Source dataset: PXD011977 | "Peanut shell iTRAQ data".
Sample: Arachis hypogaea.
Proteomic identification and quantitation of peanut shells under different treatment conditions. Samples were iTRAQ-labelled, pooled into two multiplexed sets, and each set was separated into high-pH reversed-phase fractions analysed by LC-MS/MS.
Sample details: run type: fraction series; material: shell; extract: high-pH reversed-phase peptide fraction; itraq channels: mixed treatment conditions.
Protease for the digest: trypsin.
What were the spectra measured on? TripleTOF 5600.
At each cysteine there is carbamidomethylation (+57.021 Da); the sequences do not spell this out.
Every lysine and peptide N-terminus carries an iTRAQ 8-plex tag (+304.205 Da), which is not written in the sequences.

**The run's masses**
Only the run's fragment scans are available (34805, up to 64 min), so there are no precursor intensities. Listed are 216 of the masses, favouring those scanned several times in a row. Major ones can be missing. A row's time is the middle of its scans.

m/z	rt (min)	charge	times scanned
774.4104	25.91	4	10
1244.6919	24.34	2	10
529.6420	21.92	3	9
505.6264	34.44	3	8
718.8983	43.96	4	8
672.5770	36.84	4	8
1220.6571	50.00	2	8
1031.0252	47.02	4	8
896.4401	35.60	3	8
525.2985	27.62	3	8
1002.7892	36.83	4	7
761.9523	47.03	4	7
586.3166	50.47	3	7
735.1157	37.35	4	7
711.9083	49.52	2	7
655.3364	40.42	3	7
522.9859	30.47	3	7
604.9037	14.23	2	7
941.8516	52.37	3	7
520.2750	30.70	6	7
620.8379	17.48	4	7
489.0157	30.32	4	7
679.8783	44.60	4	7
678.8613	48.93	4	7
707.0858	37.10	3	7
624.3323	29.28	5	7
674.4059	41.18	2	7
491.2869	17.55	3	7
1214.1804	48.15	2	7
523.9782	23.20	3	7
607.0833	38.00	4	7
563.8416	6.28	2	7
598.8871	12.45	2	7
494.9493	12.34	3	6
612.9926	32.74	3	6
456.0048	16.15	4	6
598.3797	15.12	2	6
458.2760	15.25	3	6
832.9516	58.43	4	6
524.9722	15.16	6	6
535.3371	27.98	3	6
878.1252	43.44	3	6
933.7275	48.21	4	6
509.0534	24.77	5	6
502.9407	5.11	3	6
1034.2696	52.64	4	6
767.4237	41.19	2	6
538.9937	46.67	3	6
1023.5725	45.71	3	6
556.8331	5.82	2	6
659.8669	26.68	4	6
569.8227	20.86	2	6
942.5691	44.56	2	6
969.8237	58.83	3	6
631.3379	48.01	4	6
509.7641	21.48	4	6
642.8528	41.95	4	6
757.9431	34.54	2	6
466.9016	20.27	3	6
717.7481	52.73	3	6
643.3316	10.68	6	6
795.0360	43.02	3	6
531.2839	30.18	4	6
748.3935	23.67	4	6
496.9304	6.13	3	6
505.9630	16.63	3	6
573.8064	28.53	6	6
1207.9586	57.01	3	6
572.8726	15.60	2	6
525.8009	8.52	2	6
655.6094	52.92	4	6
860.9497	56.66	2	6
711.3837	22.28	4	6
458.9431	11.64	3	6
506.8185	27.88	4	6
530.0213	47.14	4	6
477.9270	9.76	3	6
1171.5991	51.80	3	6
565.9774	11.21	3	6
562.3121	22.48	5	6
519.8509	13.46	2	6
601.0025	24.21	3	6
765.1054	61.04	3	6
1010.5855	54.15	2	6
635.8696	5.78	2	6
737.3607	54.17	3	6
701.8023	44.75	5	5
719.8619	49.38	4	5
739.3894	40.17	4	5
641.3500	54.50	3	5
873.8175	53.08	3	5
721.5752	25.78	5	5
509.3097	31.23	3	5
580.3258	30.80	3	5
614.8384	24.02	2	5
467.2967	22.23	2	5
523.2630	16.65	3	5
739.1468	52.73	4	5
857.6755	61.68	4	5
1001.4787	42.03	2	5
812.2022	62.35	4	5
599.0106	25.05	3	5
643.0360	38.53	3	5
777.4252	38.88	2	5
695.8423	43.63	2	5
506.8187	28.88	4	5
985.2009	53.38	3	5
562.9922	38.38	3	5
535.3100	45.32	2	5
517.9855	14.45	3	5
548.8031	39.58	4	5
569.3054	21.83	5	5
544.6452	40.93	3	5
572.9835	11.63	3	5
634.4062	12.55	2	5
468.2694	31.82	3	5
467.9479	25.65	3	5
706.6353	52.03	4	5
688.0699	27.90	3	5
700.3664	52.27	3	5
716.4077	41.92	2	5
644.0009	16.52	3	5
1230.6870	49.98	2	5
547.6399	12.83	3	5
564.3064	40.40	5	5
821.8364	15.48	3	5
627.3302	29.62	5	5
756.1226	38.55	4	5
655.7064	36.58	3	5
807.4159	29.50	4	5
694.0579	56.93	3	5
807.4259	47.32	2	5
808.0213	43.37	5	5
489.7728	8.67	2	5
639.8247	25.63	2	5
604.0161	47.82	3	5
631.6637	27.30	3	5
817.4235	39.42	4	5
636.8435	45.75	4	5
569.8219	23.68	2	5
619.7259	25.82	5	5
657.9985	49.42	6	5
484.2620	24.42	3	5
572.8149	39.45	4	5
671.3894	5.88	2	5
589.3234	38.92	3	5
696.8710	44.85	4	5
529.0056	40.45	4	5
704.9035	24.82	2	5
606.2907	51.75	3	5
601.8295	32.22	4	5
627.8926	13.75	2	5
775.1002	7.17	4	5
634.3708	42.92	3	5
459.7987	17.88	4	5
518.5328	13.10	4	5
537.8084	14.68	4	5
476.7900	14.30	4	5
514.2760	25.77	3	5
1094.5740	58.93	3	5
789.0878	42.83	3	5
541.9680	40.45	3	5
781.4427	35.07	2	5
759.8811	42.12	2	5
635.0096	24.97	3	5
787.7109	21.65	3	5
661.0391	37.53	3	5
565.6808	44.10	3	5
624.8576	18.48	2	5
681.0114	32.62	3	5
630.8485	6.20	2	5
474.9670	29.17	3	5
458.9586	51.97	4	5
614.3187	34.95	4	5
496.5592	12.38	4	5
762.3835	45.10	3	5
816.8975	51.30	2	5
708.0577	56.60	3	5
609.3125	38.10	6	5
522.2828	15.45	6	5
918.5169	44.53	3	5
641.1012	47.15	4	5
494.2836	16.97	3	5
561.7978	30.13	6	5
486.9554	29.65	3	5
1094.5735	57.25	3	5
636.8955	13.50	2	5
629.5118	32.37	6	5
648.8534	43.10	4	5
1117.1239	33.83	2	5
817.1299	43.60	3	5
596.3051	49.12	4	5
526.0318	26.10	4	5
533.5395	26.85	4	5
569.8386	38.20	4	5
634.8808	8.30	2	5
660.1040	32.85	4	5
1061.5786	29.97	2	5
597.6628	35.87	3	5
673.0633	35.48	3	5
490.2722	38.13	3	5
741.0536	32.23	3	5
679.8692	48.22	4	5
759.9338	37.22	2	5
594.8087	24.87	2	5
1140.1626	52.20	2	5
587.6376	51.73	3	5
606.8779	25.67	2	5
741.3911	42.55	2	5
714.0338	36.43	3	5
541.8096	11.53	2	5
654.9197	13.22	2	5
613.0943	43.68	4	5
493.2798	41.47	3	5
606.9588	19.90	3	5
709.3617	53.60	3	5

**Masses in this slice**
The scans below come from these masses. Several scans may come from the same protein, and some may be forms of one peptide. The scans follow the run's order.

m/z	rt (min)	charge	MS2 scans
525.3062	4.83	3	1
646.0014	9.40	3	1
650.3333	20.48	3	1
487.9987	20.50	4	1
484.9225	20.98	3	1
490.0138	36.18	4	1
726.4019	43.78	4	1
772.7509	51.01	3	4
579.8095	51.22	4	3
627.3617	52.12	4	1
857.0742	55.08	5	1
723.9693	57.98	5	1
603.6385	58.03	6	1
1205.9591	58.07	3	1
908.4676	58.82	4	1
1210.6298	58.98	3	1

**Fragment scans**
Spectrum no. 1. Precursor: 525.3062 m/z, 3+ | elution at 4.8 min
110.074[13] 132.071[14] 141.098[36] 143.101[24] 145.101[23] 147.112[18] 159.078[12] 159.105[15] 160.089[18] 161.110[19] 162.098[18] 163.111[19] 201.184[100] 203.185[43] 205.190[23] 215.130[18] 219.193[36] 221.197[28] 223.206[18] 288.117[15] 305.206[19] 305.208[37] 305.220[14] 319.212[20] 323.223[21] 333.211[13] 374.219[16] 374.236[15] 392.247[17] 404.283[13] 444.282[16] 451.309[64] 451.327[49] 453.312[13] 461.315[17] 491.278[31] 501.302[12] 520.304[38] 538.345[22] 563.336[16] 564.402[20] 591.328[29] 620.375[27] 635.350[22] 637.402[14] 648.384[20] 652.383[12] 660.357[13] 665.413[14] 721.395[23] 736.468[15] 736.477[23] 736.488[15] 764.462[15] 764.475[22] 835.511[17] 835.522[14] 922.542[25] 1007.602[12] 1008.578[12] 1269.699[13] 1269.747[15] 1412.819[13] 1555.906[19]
Proposed peptide: RGFVASNSK - 99%
Ion assignments: 451.327: y1, 538.345: y2, 652.383: y3, 461.315: b1, 665.413: b3, 333.211: b3++, 764.475: b4, 835.511: b5, 922.542: b6, 501.302: b2-NH3, 648.384: b3-NH3, 637.402: a3, 736.477: a4

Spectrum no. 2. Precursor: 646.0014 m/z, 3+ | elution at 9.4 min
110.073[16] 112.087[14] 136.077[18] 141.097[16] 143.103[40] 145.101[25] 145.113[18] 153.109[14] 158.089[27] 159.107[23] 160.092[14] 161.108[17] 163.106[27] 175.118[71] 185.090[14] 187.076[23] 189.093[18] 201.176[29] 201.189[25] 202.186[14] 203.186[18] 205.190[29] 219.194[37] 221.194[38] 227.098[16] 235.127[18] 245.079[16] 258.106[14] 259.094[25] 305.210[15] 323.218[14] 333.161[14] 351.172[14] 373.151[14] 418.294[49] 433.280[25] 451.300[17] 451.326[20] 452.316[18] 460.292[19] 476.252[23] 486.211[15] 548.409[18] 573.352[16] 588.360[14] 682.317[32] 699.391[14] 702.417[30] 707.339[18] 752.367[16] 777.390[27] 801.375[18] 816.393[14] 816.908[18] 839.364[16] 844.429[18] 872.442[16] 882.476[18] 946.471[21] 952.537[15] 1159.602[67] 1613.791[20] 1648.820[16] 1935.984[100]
Proposed peptide: QTQDGRDEEITALR - 99%
Ion assignments: 175.118: y1, 460.292: y4, 702.417: y6, 946.471: y8, 1159.602: y10, 752.367: y13++, 433.280: b1, 777.390: b4, 682.317: b9++, 1648.820: b12, 158.089: y1-NH3, 816.393: b12-NH3++, 872.442: b13-H2O++, 1935.984: parent, 112.087: immonium R-NH3, 305.210: intact tag

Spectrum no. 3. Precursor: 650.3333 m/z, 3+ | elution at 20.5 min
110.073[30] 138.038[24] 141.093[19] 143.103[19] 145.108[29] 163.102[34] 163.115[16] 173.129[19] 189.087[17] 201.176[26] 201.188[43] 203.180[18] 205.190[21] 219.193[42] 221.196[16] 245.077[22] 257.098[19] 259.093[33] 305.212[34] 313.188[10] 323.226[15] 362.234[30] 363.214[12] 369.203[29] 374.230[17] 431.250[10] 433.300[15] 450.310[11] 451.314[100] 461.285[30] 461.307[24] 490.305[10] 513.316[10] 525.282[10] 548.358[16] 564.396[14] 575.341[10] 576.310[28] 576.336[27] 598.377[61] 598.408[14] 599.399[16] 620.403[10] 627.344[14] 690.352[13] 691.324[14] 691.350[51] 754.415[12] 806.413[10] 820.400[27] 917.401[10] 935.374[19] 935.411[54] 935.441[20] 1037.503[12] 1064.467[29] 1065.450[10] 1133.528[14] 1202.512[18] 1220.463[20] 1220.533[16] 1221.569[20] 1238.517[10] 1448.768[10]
Proposed peptide: GVDDEDESSIFK - 99%
Ion assignments: 451.314: y1, 598.377: y2, 362.234: b1, 461.307: b2, 576.336: b3, 691.350: b4, 820.400: b5, 935.411: b6, 1064.467: b7, 1238.517: b9, 917.401: b6-H2O, 1220.533: b9-H2O, 433.300: a2, 305.212: intact tag

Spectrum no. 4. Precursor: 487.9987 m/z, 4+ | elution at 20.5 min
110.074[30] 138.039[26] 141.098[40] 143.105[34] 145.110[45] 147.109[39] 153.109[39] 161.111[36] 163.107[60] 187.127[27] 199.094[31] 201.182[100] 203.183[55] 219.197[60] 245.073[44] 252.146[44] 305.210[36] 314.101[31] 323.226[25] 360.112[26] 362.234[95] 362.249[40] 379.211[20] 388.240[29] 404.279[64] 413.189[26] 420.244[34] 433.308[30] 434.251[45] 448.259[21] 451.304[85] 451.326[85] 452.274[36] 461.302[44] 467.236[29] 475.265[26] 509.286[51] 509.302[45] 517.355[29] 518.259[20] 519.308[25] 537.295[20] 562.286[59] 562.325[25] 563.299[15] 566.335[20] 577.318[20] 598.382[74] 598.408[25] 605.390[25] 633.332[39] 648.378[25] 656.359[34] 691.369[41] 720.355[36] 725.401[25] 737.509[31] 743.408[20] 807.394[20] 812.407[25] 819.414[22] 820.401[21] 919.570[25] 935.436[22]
The same neutral mass as scan 3, in a different charge state and at about the same time. Shared peaks include scan 3's b1, b2, b5, y1 and y2.
Proposed peptide: GVDDEDESSIFK - 99%
Ion assignments: 451.326: y1, 598.382: y2, 362.234: b1, 461.302: b2, 691.369: b4, 820.401: b5, 935.436: b6, 433.308: a2

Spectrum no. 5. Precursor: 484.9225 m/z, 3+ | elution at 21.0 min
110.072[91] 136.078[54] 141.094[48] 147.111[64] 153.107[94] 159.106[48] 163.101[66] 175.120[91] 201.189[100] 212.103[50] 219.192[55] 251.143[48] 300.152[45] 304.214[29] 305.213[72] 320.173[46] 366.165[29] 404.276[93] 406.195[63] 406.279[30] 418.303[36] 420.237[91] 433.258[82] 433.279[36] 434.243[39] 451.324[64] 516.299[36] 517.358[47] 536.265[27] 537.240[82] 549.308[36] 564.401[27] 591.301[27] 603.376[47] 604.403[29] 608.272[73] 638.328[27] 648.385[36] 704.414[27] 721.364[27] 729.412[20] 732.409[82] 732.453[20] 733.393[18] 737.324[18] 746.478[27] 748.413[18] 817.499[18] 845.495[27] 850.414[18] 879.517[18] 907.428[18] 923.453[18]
Proposed peptide: QLGELAMSSGR - 99%
Ion assignments: 175.120: y1, 537.240: y5, 608.272: y6, 721.364: y7, 850.414: y8, 907.428: y9, 433.279: b1, 603.376: b3, 732.409: b4, 845.495: b5, 300.152: internal-LGE, 305.213: intact tag

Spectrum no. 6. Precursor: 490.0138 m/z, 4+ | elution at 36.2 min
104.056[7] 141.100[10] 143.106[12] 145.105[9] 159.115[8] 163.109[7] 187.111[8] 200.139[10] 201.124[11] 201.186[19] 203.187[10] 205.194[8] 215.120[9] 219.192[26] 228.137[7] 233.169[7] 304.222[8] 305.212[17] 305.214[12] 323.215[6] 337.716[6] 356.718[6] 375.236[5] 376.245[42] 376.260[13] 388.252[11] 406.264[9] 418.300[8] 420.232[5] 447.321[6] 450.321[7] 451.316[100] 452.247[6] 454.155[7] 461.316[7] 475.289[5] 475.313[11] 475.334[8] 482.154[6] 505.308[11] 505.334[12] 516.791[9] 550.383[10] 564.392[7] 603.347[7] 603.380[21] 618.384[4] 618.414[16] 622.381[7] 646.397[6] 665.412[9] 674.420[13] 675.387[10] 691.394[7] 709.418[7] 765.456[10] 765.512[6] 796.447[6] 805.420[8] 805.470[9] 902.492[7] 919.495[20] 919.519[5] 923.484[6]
Proposed peptide: ALNAMNLEMDVK - 99%
Ion assignments: 451.316: y1, 550.383: y2, 665.412: y3, 796.447: y4, 376.245: b1, 603.380: b3, 674.420: b4, 805.470: b5, 919.495: b6, 305.212: intact tag

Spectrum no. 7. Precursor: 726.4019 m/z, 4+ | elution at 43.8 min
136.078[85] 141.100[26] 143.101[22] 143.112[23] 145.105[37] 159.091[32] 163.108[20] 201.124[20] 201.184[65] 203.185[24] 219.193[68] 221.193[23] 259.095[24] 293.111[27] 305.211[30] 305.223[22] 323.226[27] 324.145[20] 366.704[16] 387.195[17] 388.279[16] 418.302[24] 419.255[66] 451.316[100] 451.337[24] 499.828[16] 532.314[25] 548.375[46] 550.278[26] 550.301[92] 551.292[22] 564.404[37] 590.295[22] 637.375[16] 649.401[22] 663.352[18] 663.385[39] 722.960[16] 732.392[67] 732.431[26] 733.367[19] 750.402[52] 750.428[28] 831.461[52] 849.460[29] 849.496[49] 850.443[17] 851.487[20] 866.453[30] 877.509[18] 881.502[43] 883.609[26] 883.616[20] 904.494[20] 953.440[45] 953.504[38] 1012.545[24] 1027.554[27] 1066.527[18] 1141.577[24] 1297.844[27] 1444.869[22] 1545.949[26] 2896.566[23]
Proposed peptide: NMISVYETDTFSLVDKK - 99%
Ion assignments: 451.316: y1, 883.616: y2, 499.828: y3++, 1297.844: y6, 722.960: y7++, 1545.949: y8, 881.502: y10++, 1027.554: y12++, 419.255: b1, 550.301: b2, 663.385: b3, 750.402: b4, 849.496: b5, 1012.545: b6, 1141.577: b7, 732.392: b4-H2O, 831.461: b5-H2O, 201.124: internal-IS, 293.111: internal-YE, 136.078: immonium Y, 305.211: intact tag

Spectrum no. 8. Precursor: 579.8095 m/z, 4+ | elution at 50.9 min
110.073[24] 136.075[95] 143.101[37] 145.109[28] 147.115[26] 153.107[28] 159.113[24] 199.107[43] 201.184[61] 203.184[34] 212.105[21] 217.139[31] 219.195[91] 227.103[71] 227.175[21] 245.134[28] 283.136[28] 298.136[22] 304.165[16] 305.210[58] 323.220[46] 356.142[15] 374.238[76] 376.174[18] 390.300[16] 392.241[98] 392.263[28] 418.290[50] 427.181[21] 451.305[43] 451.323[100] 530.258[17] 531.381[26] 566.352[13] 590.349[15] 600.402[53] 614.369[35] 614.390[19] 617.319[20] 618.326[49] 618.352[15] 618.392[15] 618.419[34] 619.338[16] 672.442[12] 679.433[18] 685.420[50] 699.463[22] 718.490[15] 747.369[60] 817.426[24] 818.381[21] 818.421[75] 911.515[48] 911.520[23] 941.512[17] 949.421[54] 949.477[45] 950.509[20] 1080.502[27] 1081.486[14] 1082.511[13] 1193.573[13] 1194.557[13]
Proposed peptide: SPEEAMMILVPEAYK - 99%
Ion assignments: 451.323: y1, 614.390: y2, 685.420: y3, 911.515: y5, 392.241: b1, 618.352: b3, 747.369: b4, 818.421: b5, 949.477: b6, 1080.502: b7, 1193.573: b8, 590.349: a3, 376.174: internal-MMI, 427.181: internal-PEEA, 136.075: immonium Y

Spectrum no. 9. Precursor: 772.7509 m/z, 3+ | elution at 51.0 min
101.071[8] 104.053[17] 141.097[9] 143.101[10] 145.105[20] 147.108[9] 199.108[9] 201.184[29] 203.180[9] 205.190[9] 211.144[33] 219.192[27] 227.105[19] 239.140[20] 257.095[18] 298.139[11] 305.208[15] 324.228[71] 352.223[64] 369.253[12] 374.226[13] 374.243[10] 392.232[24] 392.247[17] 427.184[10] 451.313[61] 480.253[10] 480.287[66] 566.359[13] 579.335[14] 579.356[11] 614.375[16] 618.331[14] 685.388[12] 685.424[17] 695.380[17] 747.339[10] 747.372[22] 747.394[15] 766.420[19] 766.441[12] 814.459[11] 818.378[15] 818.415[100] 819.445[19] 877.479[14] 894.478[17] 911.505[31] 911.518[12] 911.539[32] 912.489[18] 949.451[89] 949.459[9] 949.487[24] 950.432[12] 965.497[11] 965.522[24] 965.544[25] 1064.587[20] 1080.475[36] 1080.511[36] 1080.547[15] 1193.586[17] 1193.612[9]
The same neutral mass as scan 8, in a different charge state and at about the same time. Recurring here: that scan's b4, b5, b6, b7, b8, y1, y3 and y5.
Proposed peptide: SPEEAMMILVPEAYK - 99%
Ion assignments: 451.313: y1, 614.375: y2, 685.424: y3, 814.459: y4, 911.518: y5, 392.247: b1, 618.331: b3, 747.372: b4, 818.415: b5, 949.459: b6, 1080.511: b7, 1193.586: b8, 894.478: y5-NH3, 298.139: internal-PEA, 427.184: internal-PEEA, 104.053: immonium M

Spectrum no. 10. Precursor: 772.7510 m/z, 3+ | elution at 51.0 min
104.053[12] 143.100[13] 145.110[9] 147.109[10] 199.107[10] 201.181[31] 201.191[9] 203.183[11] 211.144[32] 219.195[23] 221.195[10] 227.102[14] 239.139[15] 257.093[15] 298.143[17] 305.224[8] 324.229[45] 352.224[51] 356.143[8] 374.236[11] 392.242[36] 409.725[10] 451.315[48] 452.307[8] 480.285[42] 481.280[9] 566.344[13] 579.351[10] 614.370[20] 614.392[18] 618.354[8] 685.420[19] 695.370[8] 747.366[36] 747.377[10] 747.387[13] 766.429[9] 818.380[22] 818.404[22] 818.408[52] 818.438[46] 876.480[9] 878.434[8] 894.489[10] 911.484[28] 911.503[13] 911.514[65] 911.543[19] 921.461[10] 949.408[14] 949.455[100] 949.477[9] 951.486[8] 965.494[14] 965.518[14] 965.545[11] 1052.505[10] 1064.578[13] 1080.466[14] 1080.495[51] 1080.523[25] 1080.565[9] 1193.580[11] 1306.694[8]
The same precursor as scan 9 and at about the same time. The peaks in common include that scan's b4, b5, b6, b7, b8, y1, y3 and y5.
Proposed peptide: SPEEAMMILVPEAYK - 99%
Ion assignments: 451.315: y1, 614.392: y2, 685.420: y3, 911.514: y5, 392.242: b1, 747.387: b4, 818.408: b5, 949.455: b6, 1080.495: b7, 1193.580: b8, 1306.694: b9, 894.489: y5-NH3, 921.461: a6, 1052.505: a7, 356.143: internal-PEE, 104.053: immonium M

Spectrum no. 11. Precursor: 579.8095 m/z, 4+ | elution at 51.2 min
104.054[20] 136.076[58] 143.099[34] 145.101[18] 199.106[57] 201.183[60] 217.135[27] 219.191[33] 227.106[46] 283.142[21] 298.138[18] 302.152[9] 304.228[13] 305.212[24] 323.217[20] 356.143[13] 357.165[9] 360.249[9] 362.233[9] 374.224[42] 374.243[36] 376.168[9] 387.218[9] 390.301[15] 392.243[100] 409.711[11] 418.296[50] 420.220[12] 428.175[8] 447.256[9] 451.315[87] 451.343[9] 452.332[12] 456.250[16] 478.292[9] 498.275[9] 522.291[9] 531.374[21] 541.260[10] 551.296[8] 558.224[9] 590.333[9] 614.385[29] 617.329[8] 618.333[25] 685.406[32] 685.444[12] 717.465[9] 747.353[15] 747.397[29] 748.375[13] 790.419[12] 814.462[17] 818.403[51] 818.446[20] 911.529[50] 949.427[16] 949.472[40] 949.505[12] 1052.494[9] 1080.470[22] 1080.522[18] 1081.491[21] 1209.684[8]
The same precursor as scan 8 and at about the same time. The peaks in common include that scan's b1, b6, y1, y2, y3 and y5.
Proposed peptide: SPEEAMMILVPEAYK - 99%
Ion assignments: 451.315: y1, 614.385: y2, 685.406: y3, 814.462: y4, 911.529: y5, 392.243: b1, 618.333: b3, 747.397: b4, 949.472: b6, 447.256: y5-H2O++, 590.333: a3, 298.138: internal-PEA, 356.143: internal-PEE, 558.224: internal-PEEAM, 104.054: immonium M, 136.076: immonium Y, 305.212: intact tag

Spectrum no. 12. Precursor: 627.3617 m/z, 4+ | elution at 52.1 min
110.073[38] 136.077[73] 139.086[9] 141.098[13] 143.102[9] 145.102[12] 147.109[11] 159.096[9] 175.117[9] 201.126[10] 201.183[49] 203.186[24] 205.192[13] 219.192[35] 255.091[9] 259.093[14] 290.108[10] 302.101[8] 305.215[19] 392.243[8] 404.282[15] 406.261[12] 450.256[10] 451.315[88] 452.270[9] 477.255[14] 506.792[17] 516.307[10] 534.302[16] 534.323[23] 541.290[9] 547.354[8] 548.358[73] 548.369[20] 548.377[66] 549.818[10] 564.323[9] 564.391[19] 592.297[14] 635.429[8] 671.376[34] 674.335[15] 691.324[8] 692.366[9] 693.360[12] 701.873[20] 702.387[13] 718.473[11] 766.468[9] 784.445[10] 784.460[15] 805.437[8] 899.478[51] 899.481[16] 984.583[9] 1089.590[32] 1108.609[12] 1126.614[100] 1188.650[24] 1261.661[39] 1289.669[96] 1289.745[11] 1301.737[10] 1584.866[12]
Proposed peptide: TQHLDLNYLLSSVGLPK - 99%
Ion assignments: 451.315: y1, 548.369: y2, 718.473: y4, 406.261: b1, 534.323: b2, 671.376: b3, 784.460: b4, 899.481: b5, 450.256: b5++, 506.792: b6++, 1126.614: b7, 1289.669: b8, 701.873: b9++, 516.307: b2-H2O, 1108.609: b7-H2O, 693.360: b9-NH3++, 1584.866: b11-H2O, 110.073: immonium H, 136.077: immonium Y

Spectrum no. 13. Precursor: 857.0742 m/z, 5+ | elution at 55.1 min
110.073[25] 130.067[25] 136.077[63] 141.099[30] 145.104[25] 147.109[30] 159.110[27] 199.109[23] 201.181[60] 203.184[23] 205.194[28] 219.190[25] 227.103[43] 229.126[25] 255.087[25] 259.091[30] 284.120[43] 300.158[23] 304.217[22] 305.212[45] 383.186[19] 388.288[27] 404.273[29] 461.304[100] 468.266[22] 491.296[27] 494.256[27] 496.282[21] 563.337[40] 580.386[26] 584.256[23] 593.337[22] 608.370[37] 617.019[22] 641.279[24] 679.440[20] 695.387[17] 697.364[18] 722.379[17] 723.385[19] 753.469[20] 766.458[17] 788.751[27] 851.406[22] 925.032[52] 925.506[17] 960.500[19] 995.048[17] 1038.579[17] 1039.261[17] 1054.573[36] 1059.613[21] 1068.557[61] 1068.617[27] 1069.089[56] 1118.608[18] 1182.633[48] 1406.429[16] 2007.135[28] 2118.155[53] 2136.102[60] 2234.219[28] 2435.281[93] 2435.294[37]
Proposed peptide: WKPSRLEEVDASEVEAVFKPLGPEVEELSV - 60%
Ion assignments: 491.296: b1, 753.469: b7++, 925.032: b10++, 617.019: b10+++, 2007.135: b12, 1182.633: b15++, 788.751: b15+++, 2435.294: b16, 1038.579: b19+++, 995.048: b12-H2O++, 2118.155: b13-H2O, 305.212: intact tag

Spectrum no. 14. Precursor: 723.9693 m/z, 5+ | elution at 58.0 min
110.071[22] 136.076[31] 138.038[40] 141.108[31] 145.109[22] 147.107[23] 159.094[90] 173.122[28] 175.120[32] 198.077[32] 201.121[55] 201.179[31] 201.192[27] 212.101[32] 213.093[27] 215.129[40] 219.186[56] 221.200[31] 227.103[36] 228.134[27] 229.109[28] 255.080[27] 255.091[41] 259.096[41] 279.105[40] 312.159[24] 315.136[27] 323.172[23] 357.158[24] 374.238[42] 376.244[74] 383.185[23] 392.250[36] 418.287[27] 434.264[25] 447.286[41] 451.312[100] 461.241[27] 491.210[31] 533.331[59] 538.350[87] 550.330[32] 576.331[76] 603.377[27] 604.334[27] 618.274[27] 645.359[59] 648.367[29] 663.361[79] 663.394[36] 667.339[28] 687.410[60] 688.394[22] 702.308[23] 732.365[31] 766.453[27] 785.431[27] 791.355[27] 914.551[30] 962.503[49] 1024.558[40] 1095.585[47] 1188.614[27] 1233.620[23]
Proposed peptide: AAESLADPEEYPNLFDDWQVALAVESK - 90%
Ion assignments: 451.312: y1, 538.350: y2, 766.453: y4, 376.244: b1, 447.286: b2, 576.331: b3, 663.361: b4, 962.503: b7, 1188.614: b9, 645.359: b4-H2O, 491.210: internal-LFDD, 702.308: internal-PNLFDD, 136.076: immonium Y, 159.094: immonium W

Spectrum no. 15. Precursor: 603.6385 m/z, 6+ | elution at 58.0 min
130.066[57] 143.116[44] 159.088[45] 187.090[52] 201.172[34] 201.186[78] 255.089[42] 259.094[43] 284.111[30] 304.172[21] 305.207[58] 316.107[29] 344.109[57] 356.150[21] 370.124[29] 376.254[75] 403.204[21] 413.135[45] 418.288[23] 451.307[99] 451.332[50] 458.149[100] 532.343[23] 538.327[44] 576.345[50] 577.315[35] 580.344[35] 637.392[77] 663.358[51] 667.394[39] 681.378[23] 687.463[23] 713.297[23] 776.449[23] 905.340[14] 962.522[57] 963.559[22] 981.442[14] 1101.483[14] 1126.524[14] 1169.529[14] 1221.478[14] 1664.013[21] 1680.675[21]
Proposed peptide: AAESLADPEEYPNLFDDWQVALAVESK isolated at M+1 - 35%; or AAESLADPEEYPN[Deamidated]LFDDWQVALAVESK - 20%
Deamidation and a 13C precursor both add about 1 Da.
Ion assignments, taking the likeliest candidate: 667.394: y3, 376.254: b1, 663.358: b4, 776.449: b5, 962.522: b7

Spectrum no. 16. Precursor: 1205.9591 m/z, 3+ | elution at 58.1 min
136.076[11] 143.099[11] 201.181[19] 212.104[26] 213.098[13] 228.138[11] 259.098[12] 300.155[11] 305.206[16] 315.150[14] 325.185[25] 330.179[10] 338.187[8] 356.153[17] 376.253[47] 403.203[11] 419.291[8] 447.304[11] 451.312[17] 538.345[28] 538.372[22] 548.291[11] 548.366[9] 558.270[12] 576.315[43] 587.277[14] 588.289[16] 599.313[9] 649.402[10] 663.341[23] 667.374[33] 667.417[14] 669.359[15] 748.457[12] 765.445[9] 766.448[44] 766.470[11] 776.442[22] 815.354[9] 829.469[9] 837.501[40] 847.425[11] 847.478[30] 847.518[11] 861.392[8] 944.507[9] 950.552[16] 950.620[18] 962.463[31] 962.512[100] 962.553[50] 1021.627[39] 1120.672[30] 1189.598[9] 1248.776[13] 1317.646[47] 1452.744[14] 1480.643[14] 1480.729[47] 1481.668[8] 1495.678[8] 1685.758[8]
The same neutral mass as scan 14, at another charge and at about the same time. The peaks in common include scan 14's b1, b7, y1, y2 and y4.
Proposed peptide: AAESLADPEEYPNLFDDWQVALAVESK - 90%
Ion assignments: 451.312: y1, 538.345: y2, 766.470: y4, 837.501: y5, 1021.627: y7, 1120.672: y8, 376.253: b1, 776.442: b5, 847.478: b6, 962.512: b7, 1317.646: b10, 1480.729: b11, 748.457: y4-H2O, 829.469: b6-H2O, 944.507: b7-H2O, 419.291: a2, 212.104: internal-PN, 300.155: internal-LAD, 325.185: internal-PNL, 136.076: immonium Y

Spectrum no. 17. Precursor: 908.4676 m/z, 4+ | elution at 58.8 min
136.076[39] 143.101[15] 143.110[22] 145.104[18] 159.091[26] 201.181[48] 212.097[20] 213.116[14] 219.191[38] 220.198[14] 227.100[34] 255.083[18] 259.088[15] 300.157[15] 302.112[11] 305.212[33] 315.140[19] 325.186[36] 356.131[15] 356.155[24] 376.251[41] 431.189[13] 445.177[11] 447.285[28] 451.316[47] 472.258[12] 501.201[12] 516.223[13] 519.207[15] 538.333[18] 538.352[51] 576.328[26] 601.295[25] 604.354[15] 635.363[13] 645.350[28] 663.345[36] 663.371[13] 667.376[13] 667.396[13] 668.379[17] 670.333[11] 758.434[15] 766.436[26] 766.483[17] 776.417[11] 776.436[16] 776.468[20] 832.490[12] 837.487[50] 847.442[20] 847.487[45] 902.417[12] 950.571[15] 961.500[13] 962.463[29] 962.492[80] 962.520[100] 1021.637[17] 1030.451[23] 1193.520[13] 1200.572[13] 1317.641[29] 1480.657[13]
Proposed peptide: AAESLADPEEYPNLFEDWQVALAVESK isolated at M+1 - 80%; or AAESLADPEEYPN[Deamidated]LFEDWQVALAVESK - 15%
Deamidation and a 13C precursor both add about 1 Da.
Ion assignments, taking the likeliest candidate: 451.316: y1, 538.352: y2, 667.396: y3, 837.487: y5, 950.571: y6, 1021.637: y7, 376.251: b1, 447.285: b2, 576.328: b3, 663.371: b4, 776.436: b5, 847.487: b6, 962.520: b7, 1317.641: b10, 766.436: y11-H2O++, 961.500: y14-NH3++, 645.350: b4-H2O, 758.434: b5-H2O, 635.363: a4, 300.157: internal-LAD, 302.112: internal-DW, 325.186: internal-PNL, 472.258: internal-PNLF, 519.207: internal-PEEY, 601.295: internal-PNLFE, 136.076: immonium Y, 159.091: immonium W, 305.212: intact tag

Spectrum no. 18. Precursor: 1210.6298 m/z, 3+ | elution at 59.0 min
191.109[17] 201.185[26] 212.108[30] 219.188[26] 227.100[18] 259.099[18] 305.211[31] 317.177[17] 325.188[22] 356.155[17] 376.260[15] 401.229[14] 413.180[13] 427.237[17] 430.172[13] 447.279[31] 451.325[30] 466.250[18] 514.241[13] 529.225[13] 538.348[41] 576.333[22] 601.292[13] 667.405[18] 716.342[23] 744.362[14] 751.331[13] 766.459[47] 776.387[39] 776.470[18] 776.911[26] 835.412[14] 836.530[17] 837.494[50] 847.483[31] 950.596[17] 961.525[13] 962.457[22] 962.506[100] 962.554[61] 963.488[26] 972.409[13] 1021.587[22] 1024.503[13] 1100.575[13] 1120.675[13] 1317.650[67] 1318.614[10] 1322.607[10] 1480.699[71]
Proposed peptide: AAESLADPEEYPNLFEDWQVALAVESK - 99%
Ion assignments: 451.325: y1, 538.348: y2, 667.405: y3, 766.459: y4, 837.494: y5, 950.596: y6, 1120.675: y8, 447.279: b2, 576.333: b3, 847.483: b6, 962.506: b7, 1317.650: b10, 1480.699: b11, 961.525: y14-NH3++, 227.100: internal-PE, 325.188: internal-PNL, 430.172: internal-DWQ, 601.292: internal-PNLFE, 305.211: intact tag

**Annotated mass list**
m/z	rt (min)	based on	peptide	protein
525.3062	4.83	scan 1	RGFVASNSK	Elongation factor 1-alpha (A0A445BD10)
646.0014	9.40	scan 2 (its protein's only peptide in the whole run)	QTQDGRDEEITALR	Coiled-coil domain-containing protein (A0A445C1W5) (rests on one peptide)
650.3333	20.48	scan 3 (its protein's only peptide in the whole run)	GVDDEDESSIFK	V-type proton ATPase subunit S1/VOA1 transmembrane domain-containing protein (A0A445A7D3) (rests on one peptide)
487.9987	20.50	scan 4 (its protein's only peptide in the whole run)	GVDDEDESSIFK	V-type proton ATPase subunit S1/VOA1 transmembrane domain-containing protein (A0A445A7D3) (rests on one peptide)
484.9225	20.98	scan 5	QLGELAMSSGR	a variant or close relative of Coatomer subunit beta' (A0A444XC74)
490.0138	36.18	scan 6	ALNAMNLEMDVK	3-hydroxyisobutyryl-CoA hydrolase (A0A445DXE5)
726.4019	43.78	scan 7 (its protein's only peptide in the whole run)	NMISVYETDTFSLVDKK	Eukaryotic translation initiation factor 3 subunit B (A0A444X619) (rests on one peptide)
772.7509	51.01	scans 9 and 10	SPEEAMMILVPEAYK	glutamate synthase (ferredoxin) (A0A444YHX7)
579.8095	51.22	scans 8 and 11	SPEEAMMILVPEAYK	glutamate synthase (ferredoxin) (A0A444YHX7)
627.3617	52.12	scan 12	TQHLDLNYLLSSVGLPK	glutamate synthase (ferredoxin) (A0A444YHX7)
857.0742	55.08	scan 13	WKPSRLEEVDASEVEAVFKPLGPEVEELSV (uncertain)	3-hydroxyisobutyryl-CoA hydrolase (A0A445DXE5), if the peptide is right
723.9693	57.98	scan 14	AAESLADPEEYPNLFDDWQVALAVESK	Coatomer subunit beta' (A0A444XC74)
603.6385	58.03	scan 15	AAESLADPEEYPNLFDDWQVALAVESK isolated at M+1 (only a guess)	Coatomer subunit beta' (A0A444XC74), if the peptide is right
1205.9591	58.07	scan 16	AAESLADPEEYPNLFDDWQVALAVESK	Coatomer subunit beta' (A0A444XC74)
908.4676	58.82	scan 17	AAESLADPEEYPNLFEDWQVALAVESK isolated at M+1 (uncertain)	a variant or close relative of Coatomer subunit beta' (A0A444XC74)
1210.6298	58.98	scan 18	AAESLADPEEYPNLFEDWQVALAVESK	a variant or close relative of Coatomer subunit beta' (A0A444XC74)

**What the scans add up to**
- Scans 5, 14, 16, 17 and 18: 3 peptides of Coatomer subunit beta' (Ahy_B09g094791, A0A444XC74) or of its close relatives. Scan 15 may belong here too.
- Scans 8, 9, 10, 11 and 12: 2 peptides of glutamate synthase (ferredoxin) (Ahy_B06g080360, A0A444YHX7). These scans cover residues 399-413 and 1350-1366 of its 1661 residues.